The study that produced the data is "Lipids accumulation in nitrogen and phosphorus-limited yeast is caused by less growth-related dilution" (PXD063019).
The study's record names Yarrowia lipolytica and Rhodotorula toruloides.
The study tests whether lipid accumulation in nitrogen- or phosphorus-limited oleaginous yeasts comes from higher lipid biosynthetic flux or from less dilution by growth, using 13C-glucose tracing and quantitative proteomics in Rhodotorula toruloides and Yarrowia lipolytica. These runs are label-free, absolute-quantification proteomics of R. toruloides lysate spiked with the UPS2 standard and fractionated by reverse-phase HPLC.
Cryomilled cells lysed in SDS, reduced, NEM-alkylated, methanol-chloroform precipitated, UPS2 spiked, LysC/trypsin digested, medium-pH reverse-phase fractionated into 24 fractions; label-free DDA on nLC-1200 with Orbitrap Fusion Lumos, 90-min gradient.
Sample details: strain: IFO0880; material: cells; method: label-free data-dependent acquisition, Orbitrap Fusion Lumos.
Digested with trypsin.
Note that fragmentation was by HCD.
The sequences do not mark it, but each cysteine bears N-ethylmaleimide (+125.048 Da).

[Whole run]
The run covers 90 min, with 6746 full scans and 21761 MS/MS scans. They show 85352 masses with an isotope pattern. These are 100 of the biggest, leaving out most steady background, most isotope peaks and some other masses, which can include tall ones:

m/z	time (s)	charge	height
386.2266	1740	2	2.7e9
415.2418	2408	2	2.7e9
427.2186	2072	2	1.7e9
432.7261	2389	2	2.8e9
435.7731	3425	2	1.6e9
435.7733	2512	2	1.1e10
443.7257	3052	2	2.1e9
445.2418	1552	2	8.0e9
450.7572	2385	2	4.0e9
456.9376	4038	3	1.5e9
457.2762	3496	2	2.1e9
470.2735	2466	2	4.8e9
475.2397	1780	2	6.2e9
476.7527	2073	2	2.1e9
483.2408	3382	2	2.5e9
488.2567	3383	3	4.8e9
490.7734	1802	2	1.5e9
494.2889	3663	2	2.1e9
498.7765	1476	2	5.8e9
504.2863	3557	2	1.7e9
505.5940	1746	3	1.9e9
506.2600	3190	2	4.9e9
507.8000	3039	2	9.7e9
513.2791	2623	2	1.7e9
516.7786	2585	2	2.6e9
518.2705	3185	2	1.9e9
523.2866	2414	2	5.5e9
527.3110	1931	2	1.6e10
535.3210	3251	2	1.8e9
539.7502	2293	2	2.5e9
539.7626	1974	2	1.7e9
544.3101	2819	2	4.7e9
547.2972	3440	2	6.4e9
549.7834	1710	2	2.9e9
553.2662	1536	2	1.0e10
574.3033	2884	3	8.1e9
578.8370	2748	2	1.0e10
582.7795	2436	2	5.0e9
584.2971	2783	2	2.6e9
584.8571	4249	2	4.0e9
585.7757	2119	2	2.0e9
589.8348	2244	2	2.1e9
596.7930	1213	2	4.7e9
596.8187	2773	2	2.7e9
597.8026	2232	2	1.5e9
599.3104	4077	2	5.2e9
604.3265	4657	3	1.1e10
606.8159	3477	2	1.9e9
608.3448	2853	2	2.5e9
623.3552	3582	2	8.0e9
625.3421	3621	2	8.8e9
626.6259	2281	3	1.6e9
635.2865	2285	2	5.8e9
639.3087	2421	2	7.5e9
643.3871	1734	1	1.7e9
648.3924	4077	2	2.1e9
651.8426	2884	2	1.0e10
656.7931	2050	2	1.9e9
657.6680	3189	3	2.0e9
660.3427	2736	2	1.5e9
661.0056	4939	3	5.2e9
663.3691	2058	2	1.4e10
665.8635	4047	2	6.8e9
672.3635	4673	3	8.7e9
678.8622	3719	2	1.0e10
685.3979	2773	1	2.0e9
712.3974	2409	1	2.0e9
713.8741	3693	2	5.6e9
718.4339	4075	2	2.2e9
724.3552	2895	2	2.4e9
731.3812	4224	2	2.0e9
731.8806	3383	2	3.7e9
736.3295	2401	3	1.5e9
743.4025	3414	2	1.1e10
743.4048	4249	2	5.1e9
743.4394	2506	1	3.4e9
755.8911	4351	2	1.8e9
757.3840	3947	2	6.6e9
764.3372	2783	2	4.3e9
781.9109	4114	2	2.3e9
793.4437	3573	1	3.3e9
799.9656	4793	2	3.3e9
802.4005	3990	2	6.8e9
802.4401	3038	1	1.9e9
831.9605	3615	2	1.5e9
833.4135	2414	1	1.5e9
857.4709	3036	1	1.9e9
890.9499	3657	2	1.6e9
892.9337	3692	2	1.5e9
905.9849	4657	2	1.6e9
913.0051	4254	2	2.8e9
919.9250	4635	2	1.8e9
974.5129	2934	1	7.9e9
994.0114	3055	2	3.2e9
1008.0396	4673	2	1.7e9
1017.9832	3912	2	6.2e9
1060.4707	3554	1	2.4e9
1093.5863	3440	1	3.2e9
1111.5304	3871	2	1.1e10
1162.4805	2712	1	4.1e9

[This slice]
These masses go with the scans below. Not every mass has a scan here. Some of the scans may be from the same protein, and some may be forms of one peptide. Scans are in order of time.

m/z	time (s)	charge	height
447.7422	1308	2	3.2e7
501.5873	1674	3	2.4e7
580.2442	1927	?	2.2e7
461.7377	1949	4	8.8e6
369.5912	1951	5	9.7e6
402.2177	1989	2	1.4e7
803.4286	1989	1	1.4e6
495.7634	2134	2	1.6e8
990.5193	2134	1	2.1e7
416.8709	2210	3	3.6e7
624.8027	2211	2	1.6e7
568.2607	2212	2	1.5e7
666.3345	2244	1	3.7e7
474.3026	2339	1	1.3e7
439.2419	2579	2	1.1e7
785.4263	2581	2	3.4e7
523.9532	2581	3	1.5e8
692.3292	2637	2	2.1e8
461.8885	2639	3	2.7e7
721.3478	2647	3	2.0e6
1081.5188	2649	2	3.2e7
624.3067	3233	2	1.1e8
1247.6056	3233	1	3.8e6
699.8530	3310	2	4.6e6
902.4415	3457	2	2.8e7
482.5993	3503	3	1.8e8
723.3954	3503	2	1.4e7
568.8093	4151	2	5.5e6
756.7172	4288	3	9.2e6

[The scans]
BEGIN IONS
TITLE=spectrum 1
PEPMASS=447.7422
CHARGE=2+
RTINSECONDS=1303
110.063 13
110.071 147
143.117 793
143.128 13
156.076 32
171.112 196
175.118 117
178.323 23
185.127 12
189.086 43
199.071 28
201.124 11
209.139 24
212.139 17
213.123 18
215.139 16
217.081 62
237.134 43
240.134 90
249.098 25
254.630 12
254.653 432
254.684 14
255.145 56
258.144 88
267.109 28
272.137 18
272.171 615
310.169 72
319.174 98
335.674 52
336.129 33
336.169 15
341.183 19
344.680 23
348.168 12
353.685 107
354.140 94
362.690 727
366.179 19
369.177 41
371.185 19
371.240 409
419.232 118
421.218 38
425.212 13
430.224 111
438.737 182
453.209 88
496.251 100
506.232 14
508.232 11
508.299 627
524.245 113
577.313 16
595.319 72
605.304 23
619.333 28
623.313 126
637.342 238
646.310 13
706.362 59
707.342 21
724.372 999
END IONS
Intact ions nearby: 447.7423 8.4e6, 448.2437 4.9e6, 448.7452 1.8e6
Possible sequences:
* GLSEHVPR: very strong, 99%
Interpreted peaks:
  110.07 H immonium
  143.12 a2
  171.11 b2
  175.12 y1
  189.09 internal SE-CO
  199.07 internal SE-H2O
  201.12 internal LS
  209.14 internal HV-CO
  217.08 internal SE
  237.13 internal HV
  240.13 b3-H2O
  249.10 internal EH-H2O
  254.65 y4^2
  255.15 y2-NH3
  258.14 b3
  267.11 internal EH
  272.17 y2
  310.17 y5-H2O^2
  319.17 y5^2
  336.13 internal SEH-H2O
  348.17 internal EHV-H2O
  353.69 y6-H2O^2
  354.14 internal SEH
  362.69 y6^2
  366.18 internal EHV
  369.18 b4-H2O
  371.24 y3
  419.23 y7^2
  438.74 prec-H2O^2
  453.21 internal SEHV
  496.25 a5
  506.23 b5-H2O
  508.30 y4
  524.25 b5
  595.32 a6
  605.30 b6-H2O
  619.33 y5-H2O
  623.31 b6
  637.34 y5
  706.36 y6-H2O
  707.34 y6-NH3
  724.37 y6

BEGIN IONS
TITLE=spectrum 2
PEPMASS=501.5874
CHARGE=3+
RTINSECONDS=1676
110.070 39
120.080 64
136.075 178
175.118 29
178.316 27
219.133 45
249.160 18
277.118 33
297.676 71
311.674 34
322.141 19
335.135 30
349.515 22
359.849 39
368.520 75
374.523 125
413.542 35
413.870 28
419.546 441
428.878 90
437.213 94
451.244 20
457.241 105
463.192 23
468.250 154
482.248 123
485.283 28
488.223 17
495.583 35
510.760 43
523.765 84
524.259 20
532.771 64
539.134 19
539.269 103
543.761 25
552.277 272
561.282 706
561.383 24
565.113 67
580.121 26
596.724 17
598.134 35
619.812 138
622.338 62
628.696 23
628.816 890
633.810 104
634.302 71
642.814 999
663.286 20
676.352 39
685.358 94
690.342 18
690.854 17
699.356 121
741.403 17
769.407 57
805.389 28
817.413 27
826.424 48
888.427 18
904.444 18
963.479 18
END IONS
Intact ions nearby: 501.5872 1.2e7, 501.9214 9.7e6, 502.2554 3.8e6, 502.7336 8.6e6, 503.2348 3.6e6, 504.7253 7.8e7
Possible sequences:
* LRTNHFGHTGYIS: very strong, 99%
Interpreted peaks:
  110.07 H immonium
  120.08 F immonium
  136.08 Y immonium
  219.13 y2
  311.67 b5^2
  322.14 internal TGY
  468.25 b4-NH3
  482.25 b8^2
  485.28 b4
  495.58 prec-H2O^3
  523.77 b9-H2O^2
  524.26 b9-NH3^2
  532.77 b9^2
  552.28 b10-H2O^2
  561.28 b10^2
  622.34 b5
  633.81 b11-H2O^2
  634.30 b11-NH3^2
  642.81 b11^2
  690.34 b12-H2O^2
  699.36 b12^2
  769.41 b6
  826.42 b7
  963.48 b8

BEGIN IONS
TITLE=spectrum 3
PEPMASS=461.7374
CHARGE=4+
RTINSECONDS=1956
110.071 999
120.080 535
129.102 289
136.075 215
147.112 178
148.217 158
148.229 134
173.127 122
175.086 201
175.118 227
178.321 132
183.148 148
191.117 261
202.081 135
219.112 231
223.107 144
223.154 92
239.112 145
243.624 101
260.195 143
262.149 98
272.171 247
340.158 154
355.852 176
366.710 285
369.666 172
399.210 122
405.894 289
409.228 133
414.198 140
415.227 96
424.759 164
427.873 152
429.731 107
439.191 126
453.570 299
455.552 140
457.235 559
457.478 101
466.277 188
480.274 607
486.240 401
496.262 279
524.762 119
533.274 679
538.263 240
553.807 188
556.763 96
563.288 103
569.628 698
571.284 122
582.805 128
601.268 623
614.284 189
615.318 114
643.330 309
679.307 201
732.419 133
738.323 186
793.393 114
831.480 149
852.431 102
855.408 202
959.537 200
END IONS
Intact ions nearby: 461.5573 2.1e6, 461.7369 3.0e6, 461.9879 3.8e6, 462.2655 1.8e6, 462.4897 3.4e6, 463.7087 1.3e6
Possible sequences:
* HLRPLDVQFHDSHSR: very strong, 99%
Interpreted peaks:
  110.07 H immonium
  120.08 F immonium
  175.12 y1
  223.15 a2
  243.62 y4^2
  262.15 y2
  366.71 b6^2
  369.67 y6^2
  399.21 y3
  415.23 b10^3
  453.57 b11^3
  457.24 prec-H2O^4
  457.48 prec-NH3^4
  480.27 b8^2
  486.24 y4
  553.81 b9^2
  556.76 y9^2
  569.63 y14^3
  601.27 y5
  614.28 y10^2
  615.32 prec^3
  732.42 b6
  738.32 y6
  831.48 b7
  959.54 b8

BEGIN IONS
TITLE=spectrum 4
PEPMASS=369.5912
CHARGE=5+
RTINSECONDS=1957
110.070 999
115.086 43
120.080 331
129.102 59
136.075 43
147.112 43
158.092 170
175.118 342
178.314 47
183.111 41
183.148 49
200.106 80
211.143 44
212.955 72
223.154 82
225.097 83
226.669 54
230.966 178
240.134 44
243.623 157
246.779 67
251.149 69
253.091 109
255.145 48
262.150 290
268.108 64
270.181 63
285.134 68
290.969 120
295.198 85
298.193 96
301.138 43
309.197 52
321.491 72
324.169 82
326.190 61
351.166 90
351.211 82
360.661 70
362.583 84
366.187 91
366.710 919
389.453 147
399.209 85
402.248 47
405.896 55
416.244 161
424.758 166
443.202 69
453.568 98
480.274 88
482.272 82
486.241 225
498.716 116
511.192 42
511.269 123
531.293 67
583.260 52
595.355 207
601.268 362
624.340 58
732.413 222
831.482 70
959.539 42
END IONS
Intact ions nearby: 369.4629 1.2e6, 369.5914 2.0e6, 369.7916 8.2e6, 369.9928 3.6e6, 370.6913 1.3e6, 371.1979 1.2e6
Same neutral mass as scan 3, at another charge and at about the same time. Shared peaks include scan 3's b8^2, b11^3, y1, y2, y3, y4, y4^2 and y5.
Possible sequences:
* HLRPLDVQFHDSHSR: very strong, 99%
Interpreted peaks:
  110.07 H immonium
  120.08 F immonium
  158.09 y1-NH3
  175.12 y1
  183.15 internal PL-CO
  200.11 y3^2
  211.14 internal PL
  223.15 a2
  225.10 internal SH
  243.62 y4^2
  246.78 y6^3
  251.15 b2
  253.09 internal HD
  262.15 y2
  285.13 internal FH
  301.14 y5^2
  309.20 b5^2
  360.66 y6-H2O^2
  366.19 prec-NH3^5
  366.71 b6^2
  399.21 y3
  416.24 b7^2
  443.20 y7^2
  453.57 b11^3
  480.27 b8^2
  482.27 internal RPLD
  486.24 y4
  498.72 y8-NH3^2
  583.26 y5-H2O
  601.27 y5
  732.41 b6
  831.48 b7
  959.54 b8

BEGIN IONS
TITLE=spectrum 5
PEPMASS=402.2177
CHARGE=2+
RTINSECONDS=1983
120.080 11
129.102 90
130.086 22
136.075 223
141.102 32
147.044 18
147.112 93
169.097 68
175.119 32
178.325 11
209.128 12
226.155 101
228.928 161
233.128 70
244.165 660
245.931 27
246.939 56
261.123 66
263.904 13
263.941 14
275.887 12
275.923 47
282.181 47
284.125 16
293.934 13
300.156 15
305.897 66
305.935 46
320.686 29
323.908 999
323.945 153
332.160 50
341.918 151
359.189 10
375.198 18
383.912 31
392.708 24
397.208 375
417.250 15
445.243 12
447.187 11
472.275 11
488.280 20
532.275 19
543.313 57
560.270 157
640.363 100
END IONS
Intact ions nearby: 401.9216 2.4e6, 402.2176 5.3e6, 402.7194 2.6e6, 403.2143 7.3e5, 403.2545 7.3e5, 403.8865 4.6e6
Possible sequences:
* YPALDPK: very strong, 99%
Interpreted peaks:
  129.10 y1-H2O
  130.09 y1-NH3
  136.08 Y immonium
  147.11 y1
  226.16 y2-H2O
  233.13 a2
  244.17 y2
  261.12 b2
  282.18 internal PAL
  300.16 internal ALD
  320.69 y6^2
  332.16 b3
  359.19 y3
  397.21 internal PALD
  417.25 a4
  445.24 b4
  472.28 y4
  532.28 a5
  543.31 y5
  560.27 b5
  640.36 y6

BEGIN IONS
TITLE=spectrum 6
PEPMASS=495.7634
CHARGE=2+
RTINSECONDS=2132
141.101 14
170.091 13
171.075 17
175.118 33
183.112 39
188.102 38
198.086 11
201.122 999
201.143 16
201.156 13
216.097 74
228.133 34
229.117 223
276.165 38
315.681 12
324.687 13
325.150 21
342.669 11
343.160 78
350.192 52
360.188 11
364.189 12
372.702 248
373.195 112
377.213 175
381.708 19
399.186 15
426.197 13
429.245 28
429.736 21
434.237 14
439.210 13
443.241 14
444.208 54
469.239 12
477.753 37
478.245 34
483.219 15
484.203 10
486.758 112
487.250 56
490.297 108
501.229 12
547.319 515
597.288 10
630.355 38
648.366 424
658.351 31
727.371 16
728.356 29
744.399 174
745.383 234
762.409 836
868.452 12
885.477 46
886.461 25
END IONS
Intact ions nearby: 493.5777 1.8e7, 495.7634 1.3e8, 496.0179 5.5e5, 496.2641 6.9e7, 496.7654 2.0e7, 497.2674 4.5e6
Possible sequences:
* DLNTGLTTR: very strong, 99%
Interpreted peaks:
  175.12 y1
  188.10 internal NT-CO
  198.09 internal NT-H2O
  201.12 a2
  216.10 internal NT
  228.13 internal LN
  229.12 b2
  276.17 y2
  315.68 y6-H2O^2
  324.69 y6^2
  325.15 b3-H2O
  343.16 b3
  360.19 y3-NH3
  372.70 y7-H2O^2
  373.20 y7-NH3^2
  377.21 y3
  381.71 y7^2
  426.20 b4-H2O
  429.25 y8-H2O^2
  429.74 y8-NH3^2
  444.21 b4
  483.22 b5-H2O
  484.20 b5-NH3
  486.76 prec-H2O^2
  487.25 prec-NH3^2
  490.30 y4
  501.23 b5
  547.32 y5
  597.29 b6-NH3
  630.36 y6-H2O
  648.37 y6
  744.40 y7-H2O
  745.38 y7-NH3
  762.41 y7

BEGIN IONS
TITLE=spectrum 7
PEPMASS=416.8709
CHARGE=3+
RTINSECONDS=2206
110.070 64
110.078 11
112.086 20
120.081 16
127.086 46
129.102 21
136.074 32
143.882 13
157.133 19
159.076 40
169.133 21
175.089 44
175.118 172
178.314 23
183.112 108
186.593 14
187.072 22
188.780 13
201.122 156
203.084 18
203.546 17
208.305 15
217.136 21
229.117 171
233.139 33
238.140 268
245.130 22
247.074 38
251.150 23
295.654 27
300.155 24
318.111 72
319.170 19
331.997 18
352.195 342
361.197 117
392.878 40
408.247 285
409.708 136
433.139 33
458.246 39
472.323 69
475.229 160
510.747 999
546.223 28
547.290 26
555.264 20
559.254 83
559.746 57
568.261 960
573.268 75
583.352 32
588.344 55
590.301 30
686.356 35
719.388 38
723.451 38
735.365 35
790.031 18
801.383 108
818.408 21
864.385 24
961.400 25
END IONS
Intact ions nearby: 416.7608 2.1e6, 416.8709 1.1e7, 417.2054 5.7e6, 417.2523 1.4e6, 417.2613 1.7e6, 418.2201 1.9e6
Possible sequences:
* LDAMDLDSGRR: very strong, 99%
Interpreted peaks:
  112.09 R-NH3 immonium
  159.08 internal DA-CO
  175.09 internal AM-CO
  175.12 y1
  187.07 internal DA
  201.12 a2
  203.08 internal AM
  229.12 b2
  238.14 y4^2
  247.07 internal MD
  295.65 y5^2
  300.16 b3
  318.11 internal DAM
  352.20 y6^2
  409.71 y7^2
  433.14 internal DAMD
  458.25 y4-NH3
  475.23 y8^2
  510.75 y9^2
  546.22 b5
  559.25 y10-H2O^2
  559.75 y10-NH3^2
  568.26 y10^2
  573.27 y5-NH3
  590.30 y5
  686.36 y6-NH3
  801.38 y7-NH3
  818.41 y7

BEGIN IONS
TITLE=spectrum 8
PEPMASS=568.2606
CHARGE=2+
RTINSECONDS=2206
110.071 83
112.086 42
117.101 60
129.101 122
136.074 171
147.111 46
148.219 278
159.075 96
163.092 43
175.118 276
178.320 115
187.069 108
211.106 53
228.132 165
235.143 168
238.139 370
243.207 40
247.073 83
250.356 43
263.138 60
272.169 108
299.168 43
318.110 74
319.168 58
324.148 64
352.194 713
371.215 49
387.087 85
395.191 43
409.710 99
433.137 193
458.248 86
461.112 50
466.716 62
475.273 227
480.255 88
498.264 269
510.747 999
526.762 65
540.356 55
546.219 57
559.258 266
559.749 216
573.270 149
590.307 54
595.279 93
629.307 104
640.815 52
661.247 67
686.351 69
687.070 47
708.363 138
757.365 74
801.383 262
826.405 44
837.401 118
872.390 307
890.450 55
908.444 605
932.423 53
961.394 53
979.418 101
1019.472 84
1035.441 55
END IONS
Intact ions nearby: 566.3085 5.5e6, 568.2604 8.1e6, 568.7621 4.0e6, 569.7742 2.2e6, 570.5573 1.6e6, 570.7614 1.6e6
Compared with scan 7, the neutral mass is about 113.08 Da lighter. Recurring here: that scan's y1, y5, y6^2, y7^2 and y9^2. Moved by the same mass: that scan's b3 to 187.07 (b2 here), b5 to 433.14 (b4 here).
Possible sequences:
* DAMDLDSGRR: very strong, 99%
Interpreted peaks:
  112.09 R-NH3 immonium
  159.08 a2
  175.12 y1
  187.07 b2
  247.07 internal MD
  318.11 b3
  352.19 y6^2
  371.22 y3-NH3
  409.71 y7^2
  433.14 b4
  458.25 y4-NH3
  466.72 y8-NH3^2
  475.27 y4
  510.75 y9^2
  546.22 b5
  559.26 prec-H2O^2
  559.75 prec-NH3^2
  573.27 y5-NH3
  590.31 y5
  661.25 b6
  686.35 y6-NH3
  801.38 y7-NH3
  932.42 y8-NH3
  961.39 b9

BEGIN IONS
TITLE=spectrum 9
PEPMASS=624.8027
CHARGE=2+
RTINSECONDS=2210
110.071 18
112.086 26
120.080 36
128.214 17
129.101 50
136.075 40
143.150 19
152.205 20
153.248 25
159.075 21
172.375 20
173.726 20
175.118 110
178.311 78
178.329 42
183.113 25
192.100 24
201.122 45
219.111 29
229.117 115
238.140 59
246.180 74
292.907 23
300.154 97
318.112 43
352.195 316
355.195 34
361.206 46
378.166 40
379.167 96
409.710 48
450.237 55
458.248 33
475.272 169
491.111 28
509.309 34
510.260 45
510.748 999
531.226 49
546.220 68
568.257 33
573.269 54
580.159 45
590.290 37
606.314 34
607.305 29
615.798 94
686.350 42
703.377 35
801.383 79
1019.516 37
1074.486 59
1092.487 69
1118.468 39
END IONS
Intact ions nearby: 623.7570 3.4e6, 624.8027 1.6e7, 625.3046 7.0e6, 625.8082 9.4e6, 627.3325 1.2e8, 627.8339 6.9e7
The same neutral mass as scan 7, at another charge and at about the same time. Recurring here: scan 7's b3, b5, y1, y5, y6^2, y7^2, y9^2 and y10^2.
Possible sequences:
* LDAMDLDSGRR: very strong, 99%
Interpreted peaks:
  112.09 R-NH3 immonium
  175.12 y1
  201.12 a2
  229.12 b2
  300.15 b3
  318.11 internal DAM
  352.20 y6^2
  409.71 y7^2
  458.25 y4-NH3
  475.27 y4
  510.75 y9^2
  546.22 b5
  568.26 y10^2
  573.27 y5-NH3
  590.29 y5
  615.80 prec-H2O^2
  686.35 y6-NH3
  703.38 y6
  801.38 y7-NH3
  1074.49 b10
  1118.47 y10-NH3

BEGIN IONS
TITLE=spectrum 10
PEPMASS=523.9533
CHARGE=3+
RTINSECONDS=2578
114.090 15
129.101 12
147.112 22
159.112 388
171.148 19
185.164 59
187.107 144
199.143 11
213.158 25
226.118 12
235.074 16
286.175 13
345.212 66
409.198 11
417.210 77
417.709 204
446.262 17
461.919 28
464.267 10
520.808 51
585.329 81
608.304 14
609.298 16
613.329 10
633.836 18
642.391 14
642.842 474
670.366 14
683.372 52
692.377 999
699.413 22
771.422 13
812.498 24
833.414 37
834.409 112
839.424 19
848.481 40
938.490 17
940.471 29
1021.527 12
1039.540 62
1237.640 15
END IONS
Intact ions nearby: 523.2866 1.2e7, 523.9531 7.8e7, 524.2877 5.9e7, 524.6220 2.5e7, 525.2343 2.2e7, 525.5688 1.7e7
Possible sequences:
* SVVDEIRPEVTPTK: very strong, 99%
Interpreted peaks:
  129.10 y1-H2O
  147.11 y1
  159.11 a2
  171.15 internal VV-CO
  187.11 b2
  199.14 internal VV
  286.18 b3
  345.21 y3
  446.26 y4
  461.92 y12^3
  464.27 y8^2
  520.81 y9^2
  585.33 y10^2
  613.33 b11^2
  633.84 y11-H2O^2
  642.84 y11^2
  683.37 y12-H2O^2
  692.38 y12^2
  771.42 y7

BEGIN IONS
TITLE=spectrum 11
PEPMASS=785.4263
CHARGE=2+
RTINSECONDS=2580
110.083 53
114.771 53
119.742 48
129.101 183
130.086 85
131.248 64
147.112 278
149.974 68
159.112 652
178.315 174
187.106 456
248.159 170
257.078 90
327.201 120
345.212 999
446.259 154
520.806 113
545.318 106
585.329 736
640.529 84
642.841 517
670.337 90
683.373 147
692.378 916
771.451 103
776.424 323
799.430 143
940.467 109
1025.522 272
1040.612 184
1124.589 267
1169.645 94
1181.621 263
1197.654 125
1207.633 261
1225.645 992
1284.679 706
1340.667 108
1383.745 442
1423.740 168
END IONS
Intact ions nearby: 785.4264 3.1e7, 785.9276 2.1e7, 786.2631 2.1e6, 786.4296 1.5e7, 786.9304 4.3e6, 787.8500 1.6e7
The same neutral mass as scan 10, at another charge and at about the same time. The peaks in common include scan 10's b2, y1, y3, y4, y9^2, y10^2, y11^2 and y12^2.
Possible sequences:
* SVVDEIRPEVTPTK: very strong, 99%
Interpreted peaks:
  129.10 y1-H2O
  130.09 y1-NH3
  147.11 y1
  159.11 a2
  187.11 b2
  248.16 y2
  327.20 y3-H2O
  345.21 y3
  446.26 y4
  520.81 y9^2
  585.33 y10^2
  642.84 y11^2
  683.37 y12-H2O^2
  692.38 y12^2
  776.42 prec-H2O^2
  799.43 b7
  1025.52 b9
  1040.61 y9
  1124.59 b10
  1169.65 y10
  1207.63 b11-H2O
  1225.65 b11
  1284.68 y11
  1383.75 y12
  1423.74 b13

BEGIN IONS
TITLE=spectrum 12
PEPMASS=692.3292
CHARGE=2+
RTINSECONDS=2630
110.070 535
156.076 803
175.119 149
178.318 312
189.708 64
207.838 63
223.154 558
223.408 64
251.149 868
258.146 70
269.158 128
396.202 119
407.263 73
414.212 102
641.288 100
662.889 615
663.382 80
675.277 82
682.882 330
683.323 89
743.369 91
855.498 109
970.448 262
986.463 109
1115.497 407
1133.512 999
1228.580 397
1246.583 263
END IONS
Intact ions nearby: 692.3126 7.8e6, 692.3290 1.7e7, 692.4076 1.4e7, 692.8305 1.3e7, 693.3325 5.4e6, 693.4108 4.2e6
Possible sequences:
* HLYSLEAGDEIH: very strong, 99%
Interpreted peaks:
  110.07 H immonium
  156.08 y1
  223.15 a2
  251.15 b2
  269.16 y2
  396.20 b3-H2O
  414.21 b3
  641.29 y6
  683.32 prec-H2O^2
  743.37 b6
  970.45 y9
  986.46 b9
  1115.50 b10
  1133.51 y10
  1228.58 b11
  1246.58 y11

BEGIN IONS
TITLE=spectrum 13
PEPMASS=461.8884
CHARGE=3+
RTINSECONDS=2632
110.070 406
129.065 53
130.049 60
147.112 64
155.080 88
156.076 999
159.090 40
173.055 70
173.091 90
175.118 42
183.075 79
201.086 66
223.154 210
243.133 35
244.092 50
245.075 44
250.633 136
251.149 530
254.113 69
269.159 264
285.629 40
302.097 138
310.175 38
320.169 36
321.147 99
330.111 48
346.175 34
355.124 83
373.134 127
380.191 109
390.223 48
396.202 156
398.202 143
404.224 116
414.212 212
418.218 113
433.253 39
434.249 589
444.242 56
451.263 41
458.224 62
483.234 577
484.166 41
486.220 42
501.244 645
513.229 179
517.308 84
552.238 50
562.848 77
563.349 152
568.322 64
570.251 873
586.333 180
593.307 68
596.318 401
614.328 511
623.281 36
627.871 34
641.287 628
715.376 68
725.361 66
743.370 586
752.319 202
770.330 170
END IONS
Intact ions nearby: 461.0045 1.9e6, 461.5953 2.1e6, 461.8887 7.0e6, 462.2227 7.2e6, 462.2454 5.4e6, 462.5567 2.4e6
The same neutral mass as scan 12, in a different charge state and at about the same time. Recurring here: scan 12's b2, b3, b6, y1, y2 and y6.
Possible sequences:
* HLYSLEAGDEIH: very strong, 99%
Interpreted peaks:
  110.07 H immonium
  129.07 internal AG
  156.08 y1
  173.06 internal GD
  173.09 internal EA-CO
  183.08 internal EA-H2O
  201.09 internal EA
  223.15 a2
  243.13 internal LE
  244.09 internal AGD
  245.08 internal DE
  251.15 b2
  269.16 y2
  285.63 y5^2
  302.10 internal GDE
  321.15 y6^2
  373.13 internal EAGD
  380.19 y3-H2O
  396.20 b3-H2O
  398.20 y3
  414.21 b3
  483.23 b4-H2O
  501.24 b4
  513.23 y4
  552.24 y5-H2O
  570.25 y5
  586.33 a5
  596.32 b5-H2O
  614.33 b5
  623.28 y6-H2O
  641.29 y6
  715.38 a6
  725.36 b6-H2O
  743.37 b6
  752.32 y7-H2O
  770.33 y7

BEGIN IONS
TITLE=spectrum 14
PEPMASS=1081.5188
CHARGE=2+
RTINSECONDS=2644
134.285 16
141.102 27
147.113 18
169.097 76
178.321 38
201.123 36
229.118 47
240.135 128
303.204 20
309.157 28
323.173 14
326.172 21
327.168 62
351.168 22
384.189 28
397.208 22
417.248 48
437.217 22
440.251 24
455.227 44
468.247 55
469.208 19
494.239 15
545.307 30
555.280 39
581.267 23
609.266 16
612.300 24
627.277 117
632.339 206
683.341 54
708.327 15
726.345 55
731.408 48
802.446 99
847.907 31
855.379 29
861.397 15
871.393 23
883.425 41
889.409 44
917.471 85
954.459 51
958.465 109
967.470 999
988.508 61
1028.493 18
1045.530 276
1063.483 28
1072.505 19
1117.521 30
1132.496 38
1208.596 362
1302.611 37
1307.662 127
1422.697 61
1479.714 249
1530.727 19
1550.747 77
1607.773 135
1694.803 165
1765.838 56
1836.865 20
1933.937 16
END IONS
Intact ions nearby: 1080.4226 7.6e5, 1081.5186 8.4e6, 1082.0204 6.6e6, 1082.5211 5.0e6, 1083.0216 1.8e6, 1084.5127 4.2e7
Possible sequences:
* VEPAASGAGDVYGADAVSQNGVK: very strong, 99%
Interpreted peaks:
  141.10 internal PA-CO
  147.11 y1
  169.10 internal PA
  201.12 a2
  229.12 b2
  240.14 internal PAA
  303.20 y3
  326.17 b3
  327.17 internal PAAS
  384.19 internal PAASG
  397.21 b4
  417.25 y4
  440.25 a5
  455.23 internal PAASGA
  468.25 b5
  545.31 y5
  555.28 b6
  612.30 b7
  632.34 y6
  683.34 b8
  731.41 y7
  802.45 y8
  847.91 y18^2
  855.38 b10
  883.43 y19^2
  917.47 y9
  954.46 b11
  958.47 y21-H2O^2
  967.47 y21^2
  988.51 y10
  1028.49 y11-NH3
  1045.53 y11
  1117.52 b12
  1208.60 y12
  1307.66 y13
  1422.70 y14
  1479.71 y15
  1530.73 b17
  1550.75 y16
  1607.77 y17
  1694.80 y18
  1765.84 y19
  1836.87 y20
  1933.94 y21

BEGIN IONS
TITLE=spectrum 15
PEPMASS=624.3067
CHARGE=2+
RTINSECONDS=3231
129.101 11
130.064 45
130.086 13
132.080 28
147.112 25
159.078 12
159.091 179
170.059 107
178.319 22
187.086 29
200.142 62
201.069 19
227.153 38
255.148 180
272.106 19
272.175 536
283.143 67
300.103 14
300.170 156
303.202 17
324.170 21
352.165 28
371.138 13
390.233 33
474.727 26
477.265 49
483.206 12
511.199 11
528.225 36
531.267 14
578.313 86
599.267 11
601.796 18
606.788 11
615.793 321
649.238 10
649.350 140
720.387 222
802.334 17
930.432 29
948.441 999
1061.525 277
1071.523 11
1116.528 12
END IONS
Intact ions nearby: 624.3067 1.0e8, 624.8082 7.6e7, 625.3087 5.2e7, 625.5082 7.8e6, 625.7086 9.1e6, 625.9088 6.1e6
Possible sequences:
* WLCAATSSGVK: very strong, 99%
Interpreted peaks:
  129.10 y1-H2O
  130.09 y1-NH3
  147.11 y1
  159.09 W immonium
  272.18 a2
  300.17 b2
  303.20 y3
  371.14 internal CAA
  390.23 y4
  474.73 y9^2
  477.27 y5
  528.23 b3
  531.27 y10^2
  578.31 y6
  599.27 b4
  615.79 prec-NH3^2
  649.35 y7
  720.39 y8
  930.43 y9-H2O
  948.44 y9
  1061.53 y10

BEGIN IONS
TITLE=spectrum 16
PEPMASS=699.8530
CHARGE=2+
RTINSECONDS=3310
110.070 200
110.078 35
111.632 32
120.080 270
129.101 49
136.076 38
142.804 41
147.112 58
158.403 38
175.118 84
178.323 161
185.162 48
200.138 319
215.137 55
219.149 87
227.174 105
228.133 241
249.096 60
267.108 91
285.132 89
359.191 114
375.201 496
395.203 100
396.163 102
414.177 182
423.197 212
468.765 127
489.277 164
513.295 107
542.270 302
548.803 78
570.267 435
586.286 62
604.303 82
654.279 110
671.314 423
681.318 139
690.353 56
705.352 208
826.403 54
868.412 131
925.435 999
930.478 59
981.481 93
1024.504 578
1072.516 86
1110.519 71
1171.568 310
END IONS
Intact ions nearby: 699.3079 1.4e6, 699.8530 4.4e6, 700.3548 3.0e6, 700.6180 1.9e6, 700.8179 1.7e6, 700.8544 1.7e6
Possible sequences:
* NLFVGYTDSQVR: very strong, 99%
Interpreted peaks:
  120.08 F immonium
  136.08 Y immonium
  175.12 y1
  200.14 a2
  228.13 b2
  375.20 b3
  489.28 y4
  586.29 y10^2
  604.30 y5
  705.35 y6
  868.41 y7
  925.44 y8
  1024.50 y9
  1171.57 y10

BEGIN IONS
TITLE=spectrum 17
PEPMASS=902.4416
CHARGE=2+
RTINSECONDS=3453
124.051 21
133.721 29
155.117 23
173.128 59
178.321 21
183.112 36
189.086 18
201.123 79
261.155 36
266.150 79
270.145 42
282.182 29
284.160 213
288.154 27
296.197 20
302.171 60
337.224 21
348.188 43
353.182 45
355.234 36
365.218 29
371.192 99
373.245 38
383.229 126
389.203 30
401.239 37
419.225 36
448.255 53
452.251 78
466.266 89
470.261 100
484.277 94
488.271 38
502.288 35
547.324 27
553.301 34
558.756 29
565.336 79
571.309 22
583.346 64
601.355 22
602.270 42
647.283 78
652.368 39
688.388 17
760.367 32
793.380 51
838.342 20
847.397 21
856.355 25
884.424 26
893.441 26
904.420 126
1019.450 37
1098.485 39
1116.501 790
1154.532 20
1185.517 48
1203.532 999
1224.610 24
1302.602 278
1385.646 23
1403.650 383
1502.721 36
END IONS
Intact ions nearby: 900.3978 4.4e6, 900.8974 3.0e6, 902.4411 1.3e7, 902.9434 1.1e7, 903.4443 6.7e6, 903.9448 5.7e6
Possible sequences:
* ISTVTVSPDGSLCASGGK: very strong, 99%
Interpreted peaks:
  173.13 a2
  183.11 b2-H2O
  189.09 internal ST
  201.12 b2
  261.16 y3
  270.15 internal STV-H2O
  284.16 b3-H2O
  288.15 internal STV
  302.17 b3
  348.19 y4
  373.25 a4
  383.23 b4-H2O
  389.20 internal STVT
  401.24 b4
  419.23 y5
  484.28 b5-H2O
  502.29 b5
  558.76 y11^2
  583.35 b6-H2O
  601.36 b6
  602.27 y12^2
  647.28 y6
  688.39 b7
  760.37 y7
  793.38 y16-H2O^2
  847.40 y8
  893.44 prec-H2O^2
  904.42 y9
  1019.45 y10
  1098.49 y11-H2O
  1116.50 y11
  1185.52 y12-H2O
  1203.53 y12
  1302.60 y13
  1403.65 y14
  1502.72 y15

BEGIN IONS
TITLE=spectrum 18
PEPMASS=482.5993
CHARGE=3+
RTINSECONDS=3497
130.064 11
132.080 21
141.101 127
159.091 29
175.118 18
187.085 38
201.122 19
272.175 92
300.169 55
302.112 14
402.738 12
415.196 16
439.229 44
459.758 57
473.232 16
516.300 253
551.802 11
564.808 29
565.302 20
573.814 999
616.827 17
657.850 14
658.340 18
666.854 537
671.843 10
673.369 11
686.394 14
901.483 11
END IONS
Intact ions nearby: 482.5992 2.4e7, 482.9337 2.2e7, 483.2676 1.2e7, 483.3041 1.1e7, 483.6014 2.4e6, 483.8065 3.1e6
Possible sequences:
* LWDLNTGLTTRR: very strong, 99%
Interpreted peaks:
  159.09 W immonium
  175.12 y1
  272.18 a2
  300.17 b2
  302.11 internal WD
  402.74 y7^2
  415.20 b3
  459.76 y8^2
  516.30 y9^2
  564.81 y10-H2O^2
  565.30 y10-NH3^2
  573.81 y10^2
  657.85 y11-H2O^2
  658.34 y11-NH3^2
  666.85 y11^2
  686.39 y6-NH3
  901.48 y8-NH3

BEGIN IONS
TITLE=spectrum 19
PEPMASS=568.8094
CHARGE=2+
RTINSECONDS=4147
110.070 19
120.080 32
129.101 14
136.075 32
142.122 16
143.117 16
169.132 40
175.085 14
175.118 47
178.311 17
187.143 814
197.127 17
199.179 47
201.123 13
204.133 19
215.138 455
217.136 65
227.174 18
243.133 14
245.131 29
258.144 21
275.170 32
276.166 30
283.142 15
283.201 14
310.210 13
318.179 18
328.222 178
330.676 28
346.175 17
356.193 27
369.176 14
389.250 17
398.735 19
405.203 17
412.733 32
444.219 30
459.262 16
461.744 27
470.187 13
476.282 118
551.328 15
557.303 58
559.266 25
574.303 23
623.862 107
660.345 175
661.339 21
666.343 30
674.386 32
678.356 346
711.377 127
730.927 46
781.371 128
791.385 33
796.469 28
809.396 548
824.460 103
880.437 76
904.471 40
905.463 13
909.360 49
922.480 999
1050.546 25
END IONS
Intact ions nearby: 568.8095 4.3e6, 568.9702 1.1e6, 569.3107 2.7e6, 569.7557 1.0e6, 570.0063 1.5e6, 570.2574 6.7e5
Possible sequences:
* TIIMW(ox)SLTR: strong, 90%
* TIIM(ox)WSLTR: very weak, 5%
Same sequence; the site is what is uncertain.
Interpreted peaks for the leading candidate:
  175.12 y1
  187.14 a2
  197.13 b2-H2O
  199.18 internal II-CO
  201.12 internal SL
  215.14 b2
  217.14 internal IM-CO
  227.17 internal II
  245.13 internal IM
  276.17 y2
  310.21 b3-H2O
  328.22 b3
  330.68 y5-H2O^2
  389.25 y3
  405.20 y6^2
  459.26 b4
  461.74 y7^2
  476.28 y4
  660.35 y5-H2O
  661.34 b5
  678.36 y5
  791.39 y6-H2O
  809.40 y6
  904.47 y7-H2O
  922.48 y7

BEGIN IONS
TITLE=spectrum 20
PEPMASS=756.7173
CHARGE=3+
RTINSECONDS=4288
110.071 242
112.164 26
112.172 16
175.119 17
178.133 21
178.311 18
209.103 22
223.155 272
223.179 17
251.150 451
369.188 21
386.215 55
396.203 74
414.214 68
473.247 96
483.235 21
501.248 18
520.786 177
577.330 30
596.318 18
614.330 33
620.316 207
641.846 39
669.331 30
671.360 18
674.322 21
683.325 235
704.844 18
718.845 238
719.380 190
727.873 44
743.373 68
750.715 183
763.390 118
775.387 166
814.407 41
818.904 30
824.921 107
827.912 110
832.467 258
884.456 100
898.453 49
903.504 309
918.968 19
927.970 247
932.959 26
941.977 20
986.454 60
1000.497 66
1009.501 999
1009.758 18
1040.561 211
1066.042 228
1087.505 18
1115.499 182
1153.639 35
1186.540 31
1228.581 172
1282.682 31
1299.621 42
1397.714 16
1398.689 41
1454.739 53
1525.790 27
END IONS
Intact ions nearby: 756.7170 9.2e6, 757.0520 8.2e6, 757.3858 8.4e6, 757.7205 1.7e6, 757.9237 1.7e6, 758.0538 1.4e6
Relative to scan 12, this peptide measures about 884.49 Da heavier. Shared peaks include scan 12's b2, b3, b6, b9, b10 and b11. Shifted by that mass: that scan's y1 to 1040.56 (y9 here), y2 to 1153.64 (y10 here), y6 to 1525.79 (y14 here).
Possible sequences:
* HLYSLEAGDEIHALVFSPNR: very strong, 99%
Interpreted peaks:
  110.07 H immonium
  175.12 y1
  209.10 internal HA
  223.16 a2
  251.15 b2
  369.19 y3-NH3
  386.22 y3
  396.20 b3-H2O
  414.21 b3
  473.25 y4
  483.24 b4-H2O
  501.25 b4
  520.79 y9^2
  577.33 y10^2
  596.32 b5-H2O
  614.33 b5
  620.32 y5
  641.85 y11^2
  674.32 b12-H2O^2
  683.33 b12^2
  718.85 b13^2
  719.38 y6
  727.87 y13^2
  743.37 b6
  750.72 prec-H2O^3
  763.39 y14^2
  775.39 b14^2
  814.41 b7
  818.90 y15-H2O^2
  824.92 b15^2
  827.91 y15^2
  832.47 y7
  884.46 y16^2
  898.45 b16^2
  903.50 y8
  918.97 y17-H2O^2
  927.97 y17^2
  932.96 b17-H2O^2
  941.98 b17^2
  986.45 b9
  1000.50 y18-H2O^2
  1009.50 y18^2
  1040.56 y9
  1066.04 y19^2
  1087.51 a10
  1115.50 b10
  1153.64 y10
  1228.58 b11
  1282.68 y11
  1397.71 y12
  1454.74 y13
  1525.79 y14

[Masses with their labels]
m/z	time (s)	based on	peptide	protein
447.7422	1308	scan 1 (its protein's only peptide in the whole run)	GLSEHVPR	Histidinol-phosphatase (A0A2T0A001) (rests on one peptide)
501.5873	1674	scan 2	LRTNHFGHTGYIS	Putative CPC2 protein (A0A2T0A1B8)
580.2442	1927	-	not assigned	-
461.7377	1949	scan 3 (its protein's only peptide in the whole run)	HLRPLDVQFHDSHSR	Uncharacterized protein (A0A0K3CR15) (rests on one peptide)
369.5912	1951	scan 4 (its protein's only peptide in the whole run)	HLRPLDVQFHDSHSR	Uncharacterized protein (A0A0K3CR15) (rests on one peptide)
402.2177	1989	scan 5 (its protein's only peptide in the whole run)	YPALDPK	Aldo/keto reductase family-domain containing protein (A0A0K3CJT2) (rests on one peptide)
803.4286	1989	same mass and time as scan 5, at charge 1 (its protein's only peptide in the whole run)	YPALDPK	Aldo/keto reductase family-domain containing protein (A0A0K3CJT2) (rests on one peptide)
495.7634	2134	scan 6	DLNTGLTTR	Putative CPC2 protein (A0A2T0A1B8)
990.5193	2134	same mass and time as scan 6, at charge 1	DLNTGLTTR	Putative CPC2 protein (A0A2T0A1B8)
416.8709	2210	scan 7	LDAMDLDSGRR	BY PROTMAP: gi|472584091|gb|EMS21697.1| amino acid transmembrane transporter [Rhodosporidium toruloides NP11] gi|647394586|emb|CDR35817.1| RHTO0S01e07734g1_1 [Rhodosporidium toruloides] (A0A0K3CQ72)
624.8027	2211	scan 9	LDAMDLDSGRR	BY PROTMAP: gi|472584091|gb|EMS21697.1| amino acid transmembrane transporter [Rhodosporidium toruloides NP11] gi|647394586|emb|CDR35817.1| RHTO0S01e07734g1_1 [Rhodosporidium toruloides] (A0A0K3CQ72)
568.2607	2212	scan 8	DAMDLDSGRR	BY PROTMAP: gi|472584091|gb|EMS21697.1| amino acid transmembrane transporter [Rhodosporidium toruloides NP11] gi|647394586|emb|CDR35817.1| RHTO0S01e07734g1_1 [Rhodosporidium toruloides] (A0A0K3CQ72)
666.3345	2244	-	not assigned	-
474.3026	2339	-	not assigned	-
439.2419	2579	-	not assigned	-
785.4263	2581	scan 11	SVVDEIRPEVTPTK	Putative CPC2 protein (A0A2T0A1B8)
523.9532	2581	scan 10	SVVDEIRPEVTPTK	Putative CPC2 protein (A0A2T0A1B8)
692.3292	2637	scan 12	HLYSLEAGDEIH	Putative CPC2 protein (A0A2T0A1B8)
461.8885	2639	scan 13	HLYSLEAGDEIH	Putative CPC2 protein (A0A2T0A1B8)
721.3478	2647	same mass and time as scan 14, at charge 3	VEPAASGAGDVYGADAVSQNGVK	BY PROTMAP: gi|472584091|gb|EMS21697.1| amino acid transmembrane transporter [Rhodosporidium toruloides NP11] gi|647394586|emb|CDR35817.1| RHTO0S01e07734g1_1 [Rhodosporidium toruloides] (A0A0K3CQ72)
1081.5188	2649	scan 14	VEPAASGAGDVYGADAVSQNGVK	BY PROTMAP: gi|472584091|gb|EMS21697.1| amino acid transmembrane transporter [Rhodosporidium toruloides NP11] gi|647394586|emb|CDR35817.1| RHTO0S01e07734g1_1 [Rhodosporidium toruloides] (A0A0K3CQ72)
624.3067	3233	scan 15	WLCAATSSGVK	Putative CPC2 protein (A0A2T0A1B8)
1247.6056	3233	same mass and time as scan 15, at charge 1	WLCAATSSGVK	Putative CPC2 protein (A0A2T0A1B8)
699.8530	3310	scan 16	NLFVGYTDSQVR	Putative CPC2 protein (A0A2T0A1B8)
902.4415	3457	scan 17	ISTVTVSPDGSLCASGGK	Putative CPC2 protein (A0A2T0A1B8)
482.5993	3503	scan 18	LWDLNTGLTTRR	Putative CPC2 protein (A0A2T0A1B8)
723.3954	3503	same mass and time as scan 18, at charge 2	LWDLNTGLTTRR	Putative CPC2 protein (A0A2T0A1B8)
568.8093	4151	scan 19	TIIMW(ox)SLTR (site uncertain)	Putative CPC2 protein (A0A2T0A1B8)
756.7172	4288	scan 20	HLYSLEAGDEIHALVFSPNR	Putative CPC2 protein (A0A2T0A1B8)

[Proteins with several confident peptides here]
- Scans 2, 6, 10, 11, 12, 13, 15, 16, 17, 18, 19 and 20: 10 peptides of Putative CPC2 protein (AAT19DRAFT_9909, A0A2T0A1B8). These scans cover residues 39-47, 89-100, 184-212, 226-245, 247-257, 265-278 and 296-307 of its 313 residues.
- Scans 7, 8, 9 and 14: 3 peptides of BY PROTMAP: gi|472584091|gb|EMS21697.1| amino acid transmembrane transporter [Rhodosporidium toruloides NP11] gi|647394586|emb|CDR35817.1| RHTO0S01e07734g1_1 [Rhodosporidium toruloides] (FGENESH: predicted gene_10.19, A0A0K3CQ72). These scans cover residues 19-41 and 516-526 of its 554 residues.